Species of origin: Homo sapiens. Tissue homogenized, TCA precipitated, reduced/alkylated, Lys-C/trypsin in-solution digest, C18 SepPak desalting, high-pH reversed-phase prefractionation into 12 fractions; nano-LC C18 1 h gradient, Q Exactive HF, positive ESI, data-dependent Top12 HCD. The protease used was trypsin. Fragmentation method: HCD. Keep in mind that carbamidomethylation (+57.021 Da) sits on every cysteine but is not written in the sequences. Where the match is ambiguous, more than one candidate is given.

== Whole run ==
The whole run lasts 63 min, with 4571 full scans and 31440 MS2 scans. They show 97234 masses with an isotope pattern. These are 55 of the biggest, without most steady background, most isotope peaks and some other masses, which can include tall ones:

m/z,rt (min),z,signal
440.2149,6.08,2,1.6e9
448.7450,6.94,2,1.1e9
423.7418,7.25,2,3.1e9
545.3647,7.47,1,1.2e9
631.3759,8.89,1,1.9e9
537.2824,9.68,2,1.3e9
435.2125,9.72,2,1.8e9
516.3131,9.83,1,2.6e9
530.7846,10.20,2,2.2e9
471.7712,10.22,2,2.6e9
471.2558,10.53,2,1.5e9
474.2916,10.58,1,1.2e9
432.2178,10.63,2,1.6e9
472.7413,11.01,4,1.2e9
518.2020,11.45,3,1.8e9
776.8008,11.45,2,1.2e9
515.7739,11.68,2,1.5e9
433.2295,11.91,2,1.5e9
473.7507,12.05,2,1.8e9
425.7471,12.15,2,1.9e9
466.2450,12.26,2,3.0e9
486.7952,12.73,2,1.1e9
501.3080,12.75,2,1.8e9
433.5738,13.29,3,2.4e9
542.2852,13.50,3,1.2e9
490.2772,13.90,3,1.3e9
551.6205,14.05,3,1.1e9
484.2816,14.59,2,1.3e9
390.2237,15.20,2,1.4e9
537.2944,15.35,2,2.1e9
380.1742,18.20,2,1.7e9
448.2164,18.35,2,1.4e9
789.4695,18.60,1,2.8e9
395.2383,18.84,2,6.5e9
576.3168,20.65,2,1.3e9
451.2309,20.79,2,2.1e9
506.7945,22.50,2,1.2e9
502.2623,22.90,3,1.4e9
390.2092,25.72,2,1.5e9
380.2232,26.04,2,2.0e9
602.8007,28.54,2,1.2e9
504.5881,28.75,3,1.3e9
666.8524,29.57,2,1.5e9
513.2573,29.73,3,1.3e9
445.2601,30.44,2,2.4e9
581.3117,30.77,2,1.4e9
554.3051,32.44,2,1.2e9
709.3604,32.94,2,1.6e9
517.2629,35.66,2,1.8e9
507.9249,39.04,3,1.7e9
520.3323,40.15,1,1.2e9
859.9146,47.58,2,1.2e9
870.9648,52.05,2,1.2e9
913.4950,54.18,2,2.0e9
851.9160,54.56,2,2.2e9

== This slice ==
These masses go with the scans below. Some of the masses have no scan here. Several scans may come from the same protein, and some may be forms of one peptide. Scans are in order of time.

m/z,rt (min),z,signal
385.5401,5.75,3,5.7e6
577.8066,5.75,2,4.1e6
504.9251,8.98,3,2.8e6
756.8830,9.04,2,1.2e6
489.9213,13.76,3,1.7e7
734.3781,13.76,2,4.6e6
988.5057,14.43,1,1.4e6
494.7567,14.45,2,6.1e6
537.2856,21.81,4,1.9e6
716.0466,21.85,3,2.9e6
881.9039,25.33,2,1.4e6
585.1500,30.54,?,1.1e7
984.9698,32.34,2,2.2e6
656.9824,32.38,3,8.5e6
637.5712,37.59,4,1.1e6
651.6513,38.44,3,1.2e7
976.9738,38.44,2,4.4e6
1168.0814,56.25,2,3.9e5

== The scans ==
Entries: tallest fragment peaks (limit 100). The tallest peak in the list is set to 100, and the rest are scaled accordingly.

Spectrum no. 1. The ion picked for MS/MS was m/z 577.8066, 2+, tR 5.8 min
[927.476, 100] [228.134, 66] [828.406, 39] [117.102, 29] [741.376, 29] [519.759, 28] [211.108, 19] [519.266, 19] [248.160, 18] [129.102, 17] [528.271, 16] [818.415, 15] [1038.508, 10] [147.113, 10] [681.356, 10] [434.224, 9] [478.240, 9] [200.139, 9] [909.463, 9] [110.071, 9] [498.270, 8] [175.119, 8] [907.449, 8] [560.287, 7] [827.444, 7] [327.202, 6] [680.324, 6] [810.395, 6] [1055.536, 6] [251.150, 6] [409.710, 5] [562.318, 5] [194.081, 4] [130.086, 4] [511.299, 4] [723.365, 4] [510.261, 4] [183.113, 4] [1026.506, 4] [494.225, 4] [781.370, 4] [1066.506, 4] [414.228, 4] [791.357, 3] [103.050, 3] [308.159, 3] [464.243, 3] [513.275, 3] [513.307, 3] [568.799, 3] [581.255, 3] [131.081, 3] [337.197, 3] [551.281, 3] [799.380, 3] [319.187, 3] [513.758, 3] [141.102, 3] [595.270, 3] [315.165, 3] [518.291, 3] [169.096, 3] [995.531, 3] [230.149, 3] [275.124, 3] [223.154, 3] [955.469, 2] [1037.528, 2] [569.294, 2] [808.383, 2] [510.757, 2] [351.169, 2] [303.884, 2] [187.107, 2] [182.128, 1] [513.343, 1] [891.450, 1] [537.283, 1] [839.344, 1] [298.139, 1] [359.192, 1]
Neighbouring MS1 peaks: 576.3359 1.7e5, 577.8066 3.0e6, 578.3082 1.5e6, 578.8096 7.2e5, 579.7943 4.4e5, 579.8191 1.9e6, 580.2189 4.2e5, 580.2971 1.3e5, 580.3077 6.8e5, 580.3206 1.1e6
Matched peaks:
* 175.12 = y1
* 518.29 = y4
* 681.36 = y5
* 818.42 = y6
* 409.71 = y6²⁺
* 955.47 = y7
* 478.24 = y7²⁺
* 1026.51 = y8
* 513.76 = y8²⁺
* 200.14 = b2
* 337.20 = b3
* 182.13 = b2-H2O
* 183.11 = b2-NH3
* 319.19 = b3-H2O
* 568.80 = parent-H2O²⁺
* 569.29 = parent-NH3²⁺
* 110.07 = Imm-H
Rank 1: KAHHYTIER 90%
Source protein: Tyrosine-protein kinase SYK (SYK, P43405)

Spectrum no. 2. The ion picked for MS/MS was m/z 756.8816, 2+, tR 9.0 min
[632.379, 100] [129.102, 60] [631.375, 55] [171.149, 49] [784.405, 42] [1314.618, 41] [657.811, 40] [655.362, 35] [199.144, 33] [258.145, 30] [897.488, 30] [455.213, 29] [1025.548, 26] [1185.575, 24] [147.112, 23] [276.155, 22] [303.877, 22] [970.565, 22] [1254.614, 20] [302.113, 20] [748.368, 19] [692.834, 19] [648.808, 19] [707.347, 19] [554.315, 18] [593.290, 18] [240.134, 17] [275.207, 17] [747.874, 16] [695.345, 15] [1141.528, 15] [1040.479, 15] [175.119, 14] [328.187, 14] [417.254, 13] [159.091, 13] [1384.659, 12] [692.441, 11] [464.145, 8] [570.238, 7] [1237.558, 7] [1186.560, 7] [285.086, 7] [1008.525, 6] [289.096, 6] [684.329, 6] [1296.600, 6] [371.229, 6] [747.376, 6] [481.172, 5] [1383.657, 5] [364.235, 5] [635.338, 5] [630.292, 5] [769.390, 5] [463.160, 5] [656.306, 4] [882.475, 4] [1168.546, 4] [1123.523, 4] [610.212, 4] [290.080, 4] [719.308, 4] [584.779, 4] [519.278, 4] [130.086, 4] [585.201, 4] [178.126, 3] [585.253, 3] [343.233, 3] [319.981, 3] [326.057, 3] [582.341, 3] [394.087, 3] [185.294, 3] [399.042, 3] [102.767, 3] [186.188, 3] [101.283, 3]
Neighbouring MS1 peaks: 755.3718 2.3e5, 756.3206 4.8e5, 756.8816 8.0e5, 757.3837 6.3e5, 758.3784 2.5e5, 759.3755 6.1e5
Matched peaks:
* 147.11 = y1
* 417.25 = y3
* 554.32 = y4
* 655.36 = y5
* 784.41 = y6
* 897.49 = y7
* 1025.55 = y8
* 1185.58 = y9
* 593.29 = y9²⁺
* 1314.62 = y10
* 657.81 = y10²⁺
* 707.35 = y11²⁺
* 199.14 = b2
* 328.19 = b3
* 129.10 = y1-H2O
* 130.09 = y1-NH3
* 1008.53 = y8-NH3
* 1168.55 = y9-NH3
* 584.78 = y9-NH3²⁺
* 1296.60 = y10-H2O
* 648.81 = y10-H2O²⁺
* 171.15 = a2
* 747.87 = parent-H2O²⁺
* 748.37 = parent-NH3²⁺
* 289.10 = internal CQ
* 290.08 = internal EC
Rank 1: VVECQLETHNRK 99%
Source protein: Serine/threonine-protein kinase WNK1 (WNK1, Q9H4A3)

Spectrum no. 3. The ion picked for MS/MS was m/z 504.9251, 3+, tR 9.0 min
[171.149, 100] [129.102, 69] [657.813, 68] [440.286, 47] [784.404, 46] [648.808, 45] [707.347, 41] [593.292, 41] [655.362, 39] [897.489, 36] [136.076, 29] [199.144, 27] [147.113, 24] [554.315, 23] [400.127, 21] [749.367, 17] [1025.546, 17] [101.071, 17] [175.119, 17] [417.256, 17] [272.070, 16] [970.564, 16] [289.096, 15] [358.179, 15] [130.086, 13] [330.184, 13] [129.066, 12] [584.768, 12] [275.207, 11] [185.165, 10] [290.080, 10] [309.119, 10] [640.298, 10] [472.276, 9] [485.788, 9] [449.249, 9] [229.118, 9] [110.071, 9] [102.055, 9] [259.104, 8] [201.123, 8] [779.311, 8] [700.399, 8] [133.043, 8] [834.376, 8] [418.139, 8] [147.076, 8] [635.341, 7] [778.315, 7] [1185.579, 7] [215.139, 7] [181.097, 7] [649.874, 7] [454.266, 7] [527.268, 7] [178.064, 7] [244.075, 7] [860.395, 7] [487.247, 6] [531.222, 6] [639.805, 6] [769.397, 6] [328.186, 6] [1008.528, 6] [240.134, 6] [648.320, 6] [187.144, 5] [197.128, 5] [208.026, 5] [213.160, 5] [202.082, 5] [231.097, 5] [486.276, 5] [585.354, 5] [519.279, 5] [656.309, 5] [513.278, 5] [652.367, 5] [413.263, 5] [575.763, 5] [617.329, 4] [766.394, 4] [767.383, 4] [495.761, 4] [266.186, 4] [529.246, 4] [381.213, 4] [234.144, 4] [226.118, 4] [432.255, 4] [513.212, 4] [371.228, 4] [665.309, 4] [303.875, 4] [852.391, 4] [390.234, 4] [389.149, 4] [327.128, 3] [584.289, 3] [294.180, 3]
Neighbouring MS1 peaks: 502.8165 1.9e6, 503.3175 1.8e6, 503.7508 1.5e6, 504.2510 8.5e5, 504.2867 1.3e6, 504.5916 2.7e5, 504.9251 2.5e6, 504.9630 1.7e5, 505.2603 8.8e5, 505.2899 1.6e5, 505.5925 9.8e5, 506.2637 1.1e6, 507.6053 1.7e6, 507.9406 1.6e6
Same neutral mass as scan 2, at another charge and at about the same time. Recurring here: scan 2's y5, y6, y7, y8, y9, y9²⁺, y10²⁺ and y11²⁺.
Matched peaks:
* 147.11 = y1
* 417.26 = y3
* 554.32 = y4
* 655.36 = y5
* 784.40 = y6
* 897.49 = y7
* 449.25 = y7²⁺
* 1025.55 = y8
* 513.28 = y8²⁺
* 1185.58 = y9
* 593.29 = y9²⁺
* 657.81 = y10²⁺
* 707.35 = y11²⁺
* 199.14 = b2
* 328.19 = b3
* 129.10 = y1-H2O
* 130.09 = y1-NH3
* 766.39 = y6-H2O
* 767.38 = y6-NH3
* 1008.53 = y8-NH3
* 584.29 = y9-H2O²⁺
* 648.81 = y10-H2O²⁺
* 171.15 = a2
* 201.12 = internal VE-CO
* 229.12 = internal VE
* 231.10 = internal ET
* 272.07 = internal EC-H2O
* 289.10 = internal CQ
* 290.08 = internal EC
* 389.15 = internal VEC
* 400.13 = internal ECQ-H2O
* 418.14 = internal ECQ
* 531.22 = internal ECQL
* 101.07 = Imm-Q
* 102.06 = Imm-E
* 110.07 = Imm-H
* 133.04 = Imm-C(cam)
Rank 1: VVECQLETHNRK 99%
Source protein: Serine/threonine-protein kinase WNK1 (WNK1, Q9H4A3)

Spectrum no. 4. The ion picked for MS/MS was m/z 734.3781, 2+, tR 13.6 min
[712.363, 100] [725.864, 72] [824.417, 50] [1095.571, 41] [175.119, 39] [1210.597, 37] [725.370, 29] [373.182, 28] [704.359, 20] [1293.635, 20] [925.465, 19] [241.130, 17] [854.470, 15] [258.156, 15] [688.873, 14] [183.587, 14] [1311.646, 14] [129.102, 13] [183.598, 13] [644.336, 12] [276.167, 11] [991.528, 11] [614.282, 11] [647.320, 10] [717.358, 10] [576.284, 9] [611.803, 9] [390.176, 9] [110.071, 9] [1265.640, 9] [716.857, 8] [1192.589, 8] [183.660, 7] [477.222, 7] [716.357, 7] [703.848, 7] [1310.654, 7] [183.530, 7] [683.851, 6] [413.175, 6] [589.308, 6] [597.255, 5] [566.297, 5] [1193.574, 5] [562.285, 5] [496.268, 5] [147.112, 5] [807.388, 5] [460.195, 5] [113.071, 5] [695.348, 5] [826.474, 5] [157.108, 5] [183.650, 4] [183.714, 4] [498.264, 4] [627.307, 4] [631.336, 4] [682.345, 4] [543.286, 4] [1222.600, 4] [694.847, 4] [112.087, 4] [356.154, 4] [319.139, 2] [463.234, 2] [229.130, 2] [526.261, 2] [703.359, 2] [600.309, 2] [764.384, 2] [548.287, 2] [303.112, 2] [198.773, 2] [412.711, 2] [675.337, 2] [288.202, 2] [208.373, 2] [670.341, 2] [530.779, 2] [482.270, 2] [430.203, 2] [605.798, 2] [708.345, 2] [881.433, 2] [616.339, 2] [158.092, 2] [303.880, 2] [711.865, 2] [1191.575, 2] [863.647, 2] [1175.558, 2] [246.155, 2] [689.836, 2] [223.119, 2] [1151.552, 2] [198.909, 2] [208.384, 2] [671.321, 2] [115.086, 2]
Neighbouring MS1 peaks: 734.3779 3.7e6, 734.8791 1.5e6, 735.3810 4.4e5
Matched peaks:
* 175.12 = y1
* 246.16 = y2
* 477.22 = y4
* 614.28 = y5
* 824.42 = y7
* 412.71 = y7²⁺
* 925.47 = y8
* 463.23 = y8²⁺
* 1095.57 = y10
* 548.29 = y10²⁺
* 1210.60 = y11
* 605.80 = y11²⁺
* 683.85 = y12²⁺
* 258.16 = b2
* 373.18 = b3
* 430.20 = b4
* 543.29 = b5
* 644.34 = b6
* 854.47 = b8
* 991.53 = b9
* 496.27 = b9²⁺
* 1151.55 = b10
* 576.28 = b10²⁺
* 1222.60 = b11
* 611.80 = b11²⁺
* 1293.64 = b12
* 647.32 = b12²⁺
* 157.11 = y1-H2O
* 158.09 = y1-NH3
* 229.13 = y2-NH3
* 460.20 = y4-NH3
* 597.26 = y5-NH3
* 807.39 = y7-NH3
* 1192.59 = y11-H2O
* 1193.57 = y11-NH3
* 675.34 = y12-NH3²⁺
* 241.13 = b2-NH3
* 356.15 = b3-NH3
* 413.18 = b4-NH3
* 526.26 = b5-NH3
* 627.31 = b6-NH3
* 616.34 = a6
* 826.47 = a8
* 1265.64 = a12
* 725.37 = parent-H2O²⁺
* 725.86 = parent-NH3²⁺
* 303.11 = internal CAA
* 110.07 = Imm-H
* 112.09 = Imm-R-NH3
Rank 1: TRDGLTPLHCAAR 99%
Source protein: Ankyrin-2 (ANK2, Q01484)

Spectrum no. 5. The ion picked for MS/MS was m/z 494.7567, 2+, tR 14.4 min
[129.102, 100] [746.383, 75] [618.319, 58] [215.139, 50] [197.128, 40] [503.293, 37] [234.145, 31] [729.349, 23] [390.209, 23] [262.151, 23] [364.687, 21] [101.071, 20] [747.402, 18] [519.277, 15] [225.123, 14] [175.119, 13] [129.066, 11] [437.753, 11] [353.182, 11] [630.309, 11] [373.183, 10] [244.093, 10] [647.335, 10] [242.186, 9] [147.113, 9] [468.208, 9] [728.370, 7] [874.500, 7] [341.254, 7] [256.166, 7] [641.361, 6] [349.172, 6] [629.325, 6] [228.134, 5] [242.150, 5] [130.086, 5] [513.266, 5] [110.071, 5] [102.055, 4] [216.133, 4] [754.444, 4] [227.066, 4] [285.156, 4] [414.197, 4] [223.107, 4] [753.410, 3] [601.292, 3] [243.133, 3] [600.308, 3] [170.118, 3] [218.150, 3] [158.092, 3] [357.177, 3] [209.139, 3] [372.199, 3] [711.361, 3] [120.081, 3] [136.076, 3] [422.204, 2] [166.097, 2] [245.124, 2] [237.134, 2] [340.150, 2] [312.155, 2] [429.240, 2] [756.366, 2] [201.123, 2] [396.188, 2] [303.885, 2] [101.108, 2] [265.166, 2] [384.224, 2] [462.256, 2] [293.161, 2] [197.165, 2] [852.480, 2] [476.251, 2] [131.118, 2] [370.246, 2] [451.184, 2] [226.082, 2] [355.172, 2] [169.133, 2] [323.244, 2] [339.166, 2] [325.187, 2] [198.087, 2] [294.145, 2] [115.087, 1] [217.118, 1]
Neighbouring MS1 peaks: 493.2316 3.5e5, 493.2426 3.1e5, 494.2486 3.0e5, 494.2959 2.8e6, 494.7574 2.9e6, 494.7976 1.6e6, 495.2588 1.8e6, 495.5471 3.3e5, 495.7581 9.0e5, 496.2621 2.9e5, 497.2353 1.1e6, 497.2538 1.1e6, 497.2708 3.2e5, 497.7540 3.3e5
Matched peaks:
* 175.12 = y1
* 262.15 = y2
* 390.21 = y3
* 503.29 = y4
* 618.32 = y5
* 746.38 = y6
* 243.13 = b2
* 158.09 = y1-NH3
* 245.12 = y2-NH3
* 372.20 = y3-H2O
* 373.18 = y3-NH3
* 600.31 = y5-H2O
* 601.29 = y5-NH3
* 728.37 = y6-H2O
* 729.35 = y6-NH3
* 364.69 = y6-H2O²⁺
* 225.12 = b2-H2O
* 353.18 = b3-H2O
* 468.21 = b4-H2O
* 102.06 = a1
* 215.14 = a2
* 242.15 = internal IQ
* 244.09 = internal QD
* 357.18 = internal IQD
* 101.07 = Imm-Q
Rank 1: EIQDLQSR 95%
Source protein: Serine/threonine-protein kinase WNK1 (WNK1, Q9H4A3) (or a close relative)

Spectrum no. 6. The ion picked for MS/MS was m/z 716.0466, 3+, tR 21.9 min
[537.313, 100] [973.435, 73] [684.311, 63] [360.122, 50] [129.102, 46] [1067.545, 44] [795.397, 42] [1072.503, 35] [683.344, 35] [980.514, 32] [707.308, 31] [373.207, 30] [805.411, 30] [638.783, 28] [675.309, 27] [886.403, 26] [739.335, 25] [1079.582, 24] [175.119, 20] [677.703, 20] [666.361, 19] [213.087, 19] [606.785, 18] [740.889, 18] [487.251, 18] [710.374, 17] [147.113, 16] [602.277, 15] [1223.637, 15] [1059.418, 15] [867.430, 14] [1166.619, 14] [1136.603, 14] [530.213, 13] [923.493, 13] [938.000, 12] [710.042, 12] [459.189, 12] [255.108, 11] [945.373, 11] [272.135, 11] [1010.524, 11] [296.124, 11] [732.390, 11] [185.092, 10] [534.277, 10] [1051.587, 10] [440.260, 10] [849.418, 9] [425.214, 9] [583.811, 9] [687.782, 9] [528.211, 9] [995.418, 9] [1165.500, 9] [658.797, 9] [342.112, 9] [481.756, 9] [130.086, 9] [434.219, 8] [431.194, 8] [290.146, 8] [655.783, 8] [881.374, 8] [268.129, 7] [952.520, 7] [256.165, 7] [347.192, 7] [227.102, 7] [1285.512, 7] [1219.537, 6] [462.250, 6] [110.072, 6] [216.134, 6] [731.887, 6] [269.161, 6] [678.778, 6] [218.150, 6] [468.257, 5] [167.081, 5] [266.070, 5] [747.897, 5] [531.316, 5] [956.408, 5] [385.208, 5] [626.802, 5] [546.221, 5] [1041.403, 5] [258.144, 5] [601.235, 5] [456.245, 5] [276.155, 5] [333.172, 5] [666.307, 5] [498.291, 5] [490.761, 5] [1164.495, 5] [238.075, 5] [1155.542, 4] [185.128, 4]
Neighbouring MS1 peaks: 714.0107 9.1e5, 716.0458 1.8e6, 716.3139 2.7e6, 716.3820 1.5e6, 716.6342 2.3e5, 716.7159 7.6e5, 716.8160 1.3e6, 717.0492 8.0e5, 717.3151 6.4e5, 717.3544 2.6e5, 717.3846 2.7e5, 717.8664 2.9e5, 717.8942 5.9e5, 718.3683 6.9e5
Matched peaks:
* 175.12 = y1
* 440.26 = y4
* 537.31 = y5
* 269.16 = y5²⁺
* 666.36 = y6
* 795.40 = y7
* 923.49 = y8
* 462.25 = y8²⁺
* 1010.52 = y9
* 1067.55 = y10
* 534.28 = y10²⁺
* 1166.62 = y11
* 583.81 = y11²⁺
* 732.39 = y14²⁺
* 938.00 = y18²⁺
* 677.70 = y19³⁺
* 272.14 = b2
* 468.26 = b4
* 683.34 = b6
* 867.43 = b8
* 434.22 = b8²⁺
* 980.51 = b9
* 490.76 = b9²⁺
* 1079.58 = b10
* 1136.60 = b11
* 1223.64 = b12
* 740.89 = b14²⁺
* 805.41 = b15²⁺
* 255.11 = b2-NH3
* 333.17 = b6-H2O²⁺
* 849.42 = b8-H2O
* 425.21 = b8-H2O²⁺
* 481.76 = b9-H2O²⁺
* 731.89 = b14-H2O²⁺
* 952.52 = a9
* 1051.59 = a10
* 710.04 = parent-H2O³⁺
* 710.37 = parent-NH3³⁺
* 167.08 = internal PS-H2O
* 185.09 = internal PS
* 216.13 = internal SK
* 227.10 = internal EP
* 258.14 = internal KE
Rank 1: DRPVSQPSLVGSKEEPPPAR 99%
Source protein: Serine/threonine-protein kinase WNK1 (WNK1, Q9H4A3)

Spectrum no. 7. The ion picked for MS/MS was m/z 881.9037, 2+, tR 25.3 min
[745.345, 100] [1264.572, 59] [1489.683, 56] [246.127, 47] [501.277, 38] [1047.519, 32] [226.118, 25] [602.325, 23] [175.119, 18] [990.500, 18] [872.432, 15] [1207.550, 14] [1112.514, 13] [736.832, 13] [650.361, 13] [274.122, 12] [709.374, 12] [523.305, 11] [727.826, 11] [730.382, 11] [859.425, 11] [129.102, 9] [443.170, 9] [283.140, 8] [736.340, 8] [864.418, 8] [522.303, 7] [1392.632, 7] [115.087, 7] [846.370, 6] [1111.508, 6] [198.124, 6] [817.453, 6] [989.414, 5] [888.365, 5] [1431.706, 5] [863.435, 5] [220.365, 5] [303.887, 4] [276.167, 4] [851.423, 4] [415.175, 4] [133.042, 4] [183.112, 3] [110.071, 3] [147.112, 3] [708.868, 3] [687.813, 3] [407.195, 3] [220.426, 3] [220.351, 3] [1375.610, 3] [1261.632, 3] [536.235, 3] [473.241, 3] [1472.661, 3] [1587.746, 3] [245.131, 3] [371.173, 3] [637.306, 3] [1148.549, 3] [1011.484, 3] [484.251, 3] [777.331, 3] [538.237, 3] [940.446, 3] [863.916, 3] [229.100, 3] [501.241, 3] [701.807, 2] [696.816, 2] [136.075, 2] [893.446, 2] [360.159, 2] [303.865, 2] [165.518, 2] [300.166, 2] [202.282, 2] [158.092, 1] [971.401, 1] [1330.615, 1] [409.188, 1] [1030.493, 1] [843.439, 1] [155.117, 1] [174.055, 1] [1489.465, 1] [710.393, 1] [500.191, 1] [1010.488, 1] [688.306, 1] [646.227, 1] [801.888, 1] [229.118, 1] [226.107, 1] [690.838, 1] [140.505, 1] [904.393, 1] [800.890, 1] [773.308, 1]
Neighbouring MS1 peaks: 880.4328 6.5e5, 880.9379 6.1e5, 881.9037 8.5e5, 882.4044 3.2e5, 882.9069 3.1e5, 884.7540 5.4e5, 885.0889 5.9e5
Matched peaks:
* 175.12 = y1
* 276.17 = y2
* 501.28 = y4
* 602.33 = y5
* 730.38 = y6
* 893.45 = y7
* 990.50 = y8
* 1047.52 = y9
* 1207.55 = y10
* 1264.57 = y11
* 1392.63 = y12
* 696.82 = y12²⁺
* 1489.68 = y13
* 745.35 = y13²⁺
* 801.89 = y14²⁺
* 274.12 = b2
* 371.17 = b3
* 773.31 = b7
* 158.09 = y1-NH3
* 484.25 = y4-NH3
* 1030.49 = y9-NH3
* 1375.61 = y12-NH3
* 687.81 = y12-H2O²⁺
* 688.31 = y12-NH3²⁺
* 1472.66 = y13-NH3
* 736.34 = y13-H2O²⁺
* 736.83 = y13-NH3²⁺
* 133.04 = a1
* 246.13 = a2
* 198.12 = internal PQ-CO
* 226.12 = internal PQ
* 283.14 = internal PQG
* 443.17 = internal PQGC
* 500.19 = internal PQGCG
* 136.08 = Imm-Y
Rank 1: CLPQGCGPYQTPQTR 99%
Source protein: Carnitine O-palmitoyltransferase 1, muscle isoform (CPT1B, Q92523)

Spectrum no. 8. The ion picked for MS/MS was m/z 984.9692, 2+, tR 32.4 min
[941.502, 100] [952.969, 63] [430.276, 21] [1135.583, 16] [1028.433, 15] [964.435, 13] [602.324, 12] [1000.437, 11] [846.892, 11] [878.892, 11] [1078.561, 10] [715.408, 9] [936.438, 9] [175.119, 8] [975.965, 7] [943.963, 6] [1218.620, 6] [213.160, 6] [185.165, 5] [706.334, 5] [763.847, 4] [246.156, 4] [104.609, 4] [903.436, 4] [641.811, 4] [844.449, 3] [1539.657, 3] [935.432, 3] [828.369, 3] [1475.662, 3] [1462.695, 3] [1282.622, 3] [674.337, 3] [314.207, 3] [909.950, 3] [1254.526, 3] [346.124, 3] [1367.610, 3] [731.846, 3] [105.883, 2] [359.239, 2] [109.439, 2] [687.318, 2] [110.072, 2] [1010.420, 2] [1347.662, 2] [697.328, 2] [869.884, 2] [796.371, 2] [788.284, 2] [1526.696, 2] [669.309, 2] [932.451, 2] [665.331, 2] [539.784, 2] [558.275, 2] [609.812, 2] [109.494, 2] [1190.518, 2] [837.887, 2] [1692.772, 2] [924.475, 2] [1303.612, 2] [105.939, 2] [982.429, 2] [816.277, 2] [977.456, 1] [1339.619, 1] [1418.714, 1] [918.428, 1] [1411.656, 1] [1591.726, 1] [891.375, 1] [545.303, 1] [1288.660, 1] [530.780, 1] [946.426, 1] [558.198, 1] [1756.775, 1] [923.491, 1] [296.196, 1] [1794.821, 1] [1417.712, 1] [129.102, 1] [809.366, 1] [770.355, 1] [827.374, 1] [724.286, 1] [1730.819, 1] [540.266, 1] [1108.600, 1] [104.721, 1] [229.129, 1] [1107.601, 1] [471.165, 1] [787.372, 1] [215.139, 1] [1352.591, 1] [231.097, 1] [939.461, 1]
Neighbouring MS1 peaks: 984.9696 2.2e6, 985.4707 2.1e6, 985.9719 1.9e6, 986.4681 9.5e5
Matched peaks:
* 175.12 = y1
* 246.16 = y2
* 359.24 = y3
* 430.28 = y4
* 545.30 = y5
* 602.32 = y6
* 715.41 = y7
* 844.45 = y8
* 941.50 = y9
* 1078.56 = y10
* 539.78 = y10²⁺
* 1135.58 = y11
* 1282.62 = y12
* 641.81 = y12²⁺
* 1411.66 = y13
* 706.33 = y13²⁺
* 1526.70 = y14
* 763.85 = y14²⁺
* 828.37 = y15²⁺
* 1756.78 = y16
* 878.89 = y16²⁺
* 935.43 = y17²⁺
* 213.16 = b2
* 314.21 = b3
* 558.28 = b5
* 687.32 = b6
* 891.38 = b8
* 1028.43 = b9
* 1254.53 = b11
* 1367.61 = b12
* 1539.66 = b14
* 1794.82 = b17
* 229.13 = y2-NH3
* 923.49 = y9-H2O
* 924.48 = y9-NH3
* 530.78 = y10-H2O²⁺
* 1218.62 = y12-CH4SO
* 609.81 = y12-CH4SO²⁺
* 1347.66 = y13-CH4SO
* 674.34 = y13-CH4SO²⁺
* 697.33 = y13-H2O²⁺
* 1462.70 = y14-CH4SO
* 731.85 = y14-CH4SO²⁺
* 1591.73 = y15-CH4SO
* 796.37 = y15-CH4SO²⁺
* 1692.77 = y16-CH4SO
* 846.89 = y16-CH4SO²⁺
* 869.88 = y16-H2O²⁺
* 903.44 = y17-CH4SO²⁺
* 296.20 = b3-H2O
* 540.27 = b5-H2O
* 669.31 = b6-H2O
* 770.36 = b7-CH4SO
* 827.37 = b8-CH4SO
* 964.44 = b9-CH4SO
* 1010.42 = b9-H2O
* 1303.61 = b12-CH4SO
* 1475.66 = b14-CH4SO
* 1730.82 = b17-CH4SO
* 185.17 = a2
* 1000.44 = a9
* 1339.62 = a12
* 952.97 = parent-CH4SO²⁺
* 975.97 = parent-H2O²⁺
* 215.14 = internal LT
* 231.10 = internal TE
* 346.12 = internal TED
* 471.17 = internal EM(+15.99)GH
* 110.07 = Imm-H
Rank 1: VLTEDEM(+15.99)GHPEIGDAIAR 99%
Source protein: Farnesyl pyrophosphate synthase (FDPS, P14324)

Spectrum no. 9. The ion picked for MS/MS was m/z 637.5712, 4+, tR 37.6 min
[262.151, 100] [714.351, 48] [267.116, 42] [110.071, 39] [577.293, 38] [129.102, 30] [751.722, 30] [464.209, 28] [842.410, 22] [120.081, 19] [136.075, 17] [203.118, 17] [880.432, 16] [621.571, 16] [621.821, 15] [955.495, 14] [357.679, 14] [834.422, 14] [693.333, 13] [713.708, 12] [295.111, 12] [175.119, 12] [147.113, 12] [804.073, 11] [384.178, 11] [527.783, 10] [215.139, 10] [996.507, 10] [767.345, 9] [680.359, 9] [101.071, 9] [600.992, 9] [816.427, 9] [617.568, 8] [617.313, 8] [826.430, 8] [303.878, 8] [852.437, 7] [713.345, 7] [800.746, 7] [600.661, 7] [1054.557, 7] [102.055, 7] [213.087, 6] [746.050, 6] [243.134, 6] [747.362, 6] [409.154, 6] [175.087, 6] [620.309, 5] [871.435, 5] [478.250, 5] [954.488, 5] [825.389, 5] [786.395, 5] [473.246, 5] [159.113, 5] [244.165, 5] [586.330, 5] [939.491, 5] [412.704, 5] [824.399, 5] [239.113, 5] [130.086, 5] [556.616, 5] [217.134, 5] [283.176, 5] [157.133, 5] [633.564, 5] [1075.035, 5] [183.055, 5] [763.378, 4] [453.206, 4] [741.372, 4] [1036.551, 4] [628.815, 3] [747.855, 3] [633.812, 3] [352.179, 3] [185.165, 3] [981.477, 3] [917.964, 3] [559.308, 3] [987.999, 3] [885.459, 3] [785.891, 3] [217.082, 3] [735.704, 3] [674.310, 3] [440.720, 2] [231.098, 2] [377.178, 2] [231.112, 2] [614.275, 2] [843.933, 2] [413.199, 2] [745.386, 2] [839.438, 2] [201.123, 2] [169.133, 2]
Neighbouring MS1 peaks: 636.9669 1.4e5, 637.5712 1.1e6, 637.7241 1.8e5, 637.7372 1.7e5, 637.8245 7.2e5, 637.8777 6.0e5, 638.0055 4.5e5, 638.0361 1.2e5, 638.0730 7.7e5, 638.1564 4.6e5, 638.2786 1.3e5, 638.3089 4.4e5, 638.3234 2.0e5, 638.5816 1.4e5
Matched peaks:
* 175.12 = y1
* 262.15 = y2
* 377.18 = y3
* 464.21 = y4
* 577.29 = y5
* 714.35 = y6
* 357.68 = y6²⁺
* 842.41 = y7
* 955.50 = y8
* 478.25 = y8²⁺
* 1054.56 = y9
* 527.78 = y9²⁺
* 693.33 = y12²⁺
* 785.89 = y14²⁺
* 834.42 = y15²⁺
* 556.62 = y15³⁺
* 713.71 = y19³⁺
* 751.72 = y20³⁺
* 800.75 = y21³⁺
* 295.11 = b2
* 409.15 = b3
* 767.35 = b6
* 384.18 = b6²⁺
* 880.43 = b7
* 440.72 = b7²⁺
* 747.36 = b13²⁺
* 824.40 = y7-H2O
* 825.39 = y7-NH3
* 412.70 = y7-H2O²⁺
* 413.20 = y7-NH3²⁺
* 1036.55 = y9-H2O
* 231.11 = b2-CH4SO
* 267.12 = a2
* 852.44 = a7
* 621.57 = parent-CH4SO⁴⁺
* 201.12 = internal LS
* 217.08 = internal DT
* 283.18 = internal PGK
* 453.21 = internal HLSD
* 473.25 = internal NTTR
* 614.28 = internal PGKDTD
* 101.07 = Imm-Q
* 110.07 = Imm-H
* 120.08 = Imm-F
* 621.82 = parent-CH4SO⁴⁺ iso1
Rank 1: M(+15.99)FNTTRIPGKDTDVLQHLSDSR 99%
Source protein: Carnitine O-palmitoyltransferase 1, muscle isoform (CPT1B, Q92523)

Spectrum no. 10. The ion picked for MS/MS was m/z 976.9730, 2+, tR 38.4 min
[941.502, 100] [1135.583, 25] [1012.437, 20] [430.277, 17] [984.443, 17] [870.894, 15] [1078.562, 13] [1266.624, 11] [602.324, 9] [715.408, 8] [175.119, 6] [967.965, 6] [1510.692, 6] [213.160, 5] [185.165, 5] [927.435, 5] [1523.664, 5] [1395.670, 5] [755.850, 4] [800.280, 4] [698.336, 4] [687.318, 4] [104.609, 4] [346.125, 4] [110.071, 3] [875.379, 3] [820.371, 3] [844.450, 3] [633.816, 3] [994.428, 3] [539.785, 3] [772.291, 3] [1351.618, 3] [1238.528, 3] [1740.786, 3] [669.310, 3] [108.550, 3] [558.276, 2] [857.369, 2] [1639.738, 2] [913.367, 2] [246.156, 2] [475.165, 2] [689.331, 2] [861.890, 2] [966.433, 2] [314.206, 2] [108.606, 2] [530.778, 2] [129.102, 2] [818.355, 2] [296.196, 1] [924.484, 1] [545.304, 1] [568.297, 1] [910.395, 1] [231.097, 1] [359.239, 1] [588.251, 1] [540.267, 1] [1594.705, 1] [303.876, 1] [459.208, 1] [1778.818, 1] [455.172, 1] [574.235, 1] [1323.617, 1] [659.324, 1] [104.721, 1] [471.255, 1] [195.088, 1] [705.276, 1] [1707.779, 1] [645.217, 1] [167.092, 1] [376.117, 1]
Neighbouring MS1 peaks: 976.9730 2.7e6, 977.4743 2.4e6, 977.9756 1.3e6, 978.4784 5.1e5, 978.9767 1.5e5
Relative to scan 8, the neutral mass is about 15.99 Da lighter. Shared peaks include that scan's y5, y6, y7, y8, y9, y10, y10²⁺ and y11. Moved by the same mass: that scan's b8 to 875.38, b9 to 1012.44, b11 to 1238.53, b12 to 1351.62, b14 to 1523.66.
Matched peaks:
* 175.12 = y1
* 246.16 = y2
* 359.24 = y3
* 430.28 = y4
* 545.30 = y5
* 602.32 = y6
* 715.41 = y7
* 844.45 = y8
* 941.50 = y9
* 471.26 = y9²⁺
* 1078.56 = y10
* 539.79 = y10²⁺
* 1135.58 = y11
* 568.30 = y11²⁺
* 1266.62 = y12
* 633.82 = y12²⁺
* 1395.67 = y13
* 698.34 = y13²⁺
* 1510.69 = y14
* 755.85 = y14²⁺
* 1639.74 = y15
* 820.37 = y15²⁺
* 1740.79 = y16
* 870.89 = y16²⁺
* 927.44 = y17²⁺
* 213.16 = b2
* 314.21 = b3
* 558.28 = b5
* 687.32 = b6
* 818.36 = b7
* 875.38 = b8
* 1012.44 = b9
* 1238.53 = b11
* 1351.62 = b12
* 1523.66 = b14
* 1594.71 = b15
* 1707.78 = b16
* 1778.82 = b17
* 924.48 = y9-NH3
* 530.78 = y10-H2O²⁺
* 689.33 = y13-H2O²⁺
* 861.89 = y16-H2O²⁺
* 296.20 = b3-H2O
* 540.27 = b5-H2O
* 669.31 = b6-H2O
* 857.37 = b8-H2O
* 994.43 = b9-H2O
* 185.17 = a2
* 659.32 = a6
* 984.44 = a9
* 1323.62 = a12
* 967.97 = parent-H2O²⁺
* 167.09 = internal GH-CO
* 195.09 = internal GH
* 231.10 = internal TE
* 346.13 = internal TED
* 376.12 = internal DEM
* 455.17 = internal EMGH
* 459.21 = internal LTED
* 475.17 = internal TEDE
* 110.07 = Imm-H
Rank 1: VLTEDEMGHPEIGDAIAR 99%
Source protein: Farnesyl pyrophosphate synthase (FDPS, P14324)

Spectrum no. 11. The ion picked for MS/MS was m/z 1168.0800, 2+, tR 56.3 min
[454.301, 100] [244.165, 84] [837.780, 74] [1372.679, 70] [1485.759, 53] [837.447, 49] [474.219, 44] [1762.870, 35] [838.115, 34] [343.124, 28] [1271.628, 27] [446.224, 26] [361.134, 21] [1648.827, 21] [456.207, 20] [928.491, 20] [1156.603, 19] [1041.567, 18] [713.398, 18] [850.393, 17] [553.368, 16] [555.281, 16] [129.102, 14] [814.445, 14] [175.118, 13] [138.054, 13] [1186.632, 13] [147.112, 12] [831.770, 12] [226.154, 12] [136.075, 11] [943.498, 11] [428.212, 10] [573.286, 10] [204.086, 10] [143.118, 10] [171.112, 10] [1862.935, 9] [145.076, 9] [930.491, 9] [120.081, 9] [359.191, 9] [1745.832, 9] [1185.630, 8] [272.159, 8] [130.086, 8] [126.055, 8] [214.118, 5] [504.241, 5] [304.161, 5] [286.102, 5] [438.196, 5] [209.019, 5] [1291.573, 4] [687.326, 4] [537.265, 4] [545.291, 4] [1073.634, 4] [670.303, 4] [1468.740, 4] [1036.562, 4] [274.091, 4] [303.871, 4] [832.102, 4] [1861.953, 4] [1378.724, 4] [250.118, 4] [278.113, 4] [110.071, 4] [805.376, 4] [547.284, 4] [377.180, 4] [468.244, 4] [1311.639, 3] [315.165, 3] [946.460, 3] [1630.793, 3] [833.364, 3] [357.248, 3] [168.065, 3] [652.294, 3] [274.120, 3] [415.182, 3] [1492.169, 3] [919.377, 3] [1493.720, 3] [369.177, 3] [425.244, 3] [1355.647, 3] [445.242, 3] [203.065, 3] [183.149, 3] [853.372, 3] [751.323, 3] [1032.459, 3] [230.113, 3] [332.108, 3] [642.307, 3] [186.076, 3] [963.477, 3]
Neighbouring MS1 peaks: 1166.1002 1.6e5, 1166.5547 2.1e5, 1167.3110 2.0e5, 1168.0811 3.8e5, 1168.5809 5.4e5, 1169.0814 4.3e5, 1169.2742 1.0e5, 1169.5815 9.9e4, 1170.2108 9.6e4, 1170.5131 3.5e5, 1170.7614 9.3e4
Matched peaks:
* 147.11 = y1
* 244.17 = y2
* 357.25 = y3
* 454.30 = y4
* 553.37 = y5
* 713.40 = y6
* 814.45 = y7
* 928.49 = y8
* 1041.57 = y9
* 1156.60 = y10
* 1271.63 = y11
* 1372.68 = y12
* 1485.76 = y13
* 1648.83 = y14
* 1762.87 = y15
* 1861.95 = y16
* 203.07 = b2
* 361.13 = b4
* 474.22 = b5
* 573.29 = b6
* 687.33 = b7
* 850.39 = b8
* 963.48 = b9
* 129.10 = y1-H2O
* 130.09 = y1-NH3
* 226.15 = y2-H2O
* 1355.65 = y12-NH3
* 1468.74 = y13-NH3
* 1630.79 = y14-H2O
* 1745.83 = y15-NH3
* 286.10 = b3-H2O
* 343.12 = b4-H2O
* 456.21 = b5-H2O
* 555.28 = b6-H2O
* 670.30 = b7-NH3
* 833.36 = b8-NH3
* 946.46 = b9-NH3
* 446.22 = a5
* 545.29 = a6
* 143.12 = internal GL-CO
* 171.11 = internal GL
* 214.12 = internal VN
* 250.12 = internal NY-CO
* 272.16 = internal TGL
* 278.11 = internal NY
* 332.11 = internal TDD
* 359.19 = internal STGL
* 377.18 = internal VNY
* 136.08 = Imm-Y
Rank 1: DSTGLVNYLTDDLNTCVPLPK 99%
Source protein: Ankyrin-2 (ANK2, Q01484)

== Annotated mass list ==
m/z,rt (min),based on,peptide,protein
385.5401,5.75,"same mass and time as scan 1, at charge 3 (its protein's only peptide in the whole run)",KAHHYTIER,SYK (rests on one peptide)
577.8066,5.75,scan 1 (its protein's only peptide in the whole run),KAHHYTIER,SYK (rests on one peptide)
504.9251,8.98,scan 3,VVECQLETHNRK,WNK1
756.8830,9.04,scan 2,VVECQLETHNRK,WNK1
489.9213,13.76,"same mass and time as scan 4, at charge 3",TRDGLTPLHCAAR,ANK2
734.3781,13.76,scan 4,TRDGLTPLHCAAR,ANK2
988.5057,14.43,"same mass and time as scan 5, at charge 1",EIQDLQSR,WNK1 (or a close relative)
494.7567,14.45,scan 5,EIQDLQSR,WNK1 (or a close relative)
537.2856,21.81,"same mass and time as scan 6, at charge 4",DRPVSQPSLVGSKEEPPPAR,WNK1
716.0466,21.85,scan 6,DRPVSQPSLVGSKEEPPPAR,WNK1
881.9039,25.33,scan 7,CLPQGCGPYQTPQTR,CPT1B
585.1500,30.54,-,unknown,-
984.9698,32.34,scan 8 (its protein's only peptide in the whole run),VLTEDEM(+15.99)GHPEIGDAIAR,FDPS (rests on one peptide)
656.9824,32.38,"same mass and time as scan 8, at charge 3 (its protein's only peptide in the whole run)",VLTEDEM(+15.99)GHPEIGDAIAR,FDPS (rests on one peptide)
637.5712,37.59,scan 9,M(+15.99)FNTTRIPGKDTDVLQHLSDSR,CPT1B
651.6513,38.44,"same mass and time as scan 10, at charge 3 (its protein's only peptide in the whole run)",VLTEDEMGHPEIGDAIAR,FDPS (rests on one peptide)
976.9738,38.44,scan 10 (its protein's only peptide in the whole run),VLTEDEMGHPEIGDAIAR,FDPS (rests on one peptide)
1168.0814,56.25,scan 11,DSTGLVNYLTDDLNTCVPLPK,ANK2

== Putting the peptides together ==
- Scans 2, 3, 5 and 6: 3 peptides of Serine/threonine-protein kinase WNK1 (WNK1, Q9H4A3). These scans cover residues 163-182, 1132-1143 and 2086-2093 of its 2382 residues. 1 of the peptides could also come from a close relative.
- Scans 4 and 11: 2 peptides of Ankyrin-2 (ANK2, Q01484). These scans cover residues 296-308 and 1632-1652 of its 3957 residues.
- Scans 7 and 9: 2 peptides of Carnitine O-palmitoyltransferase 1, muscle isoform (CPT1B, Q92523). These scans cover residues 90-104 and 312-333 of its 772 residues.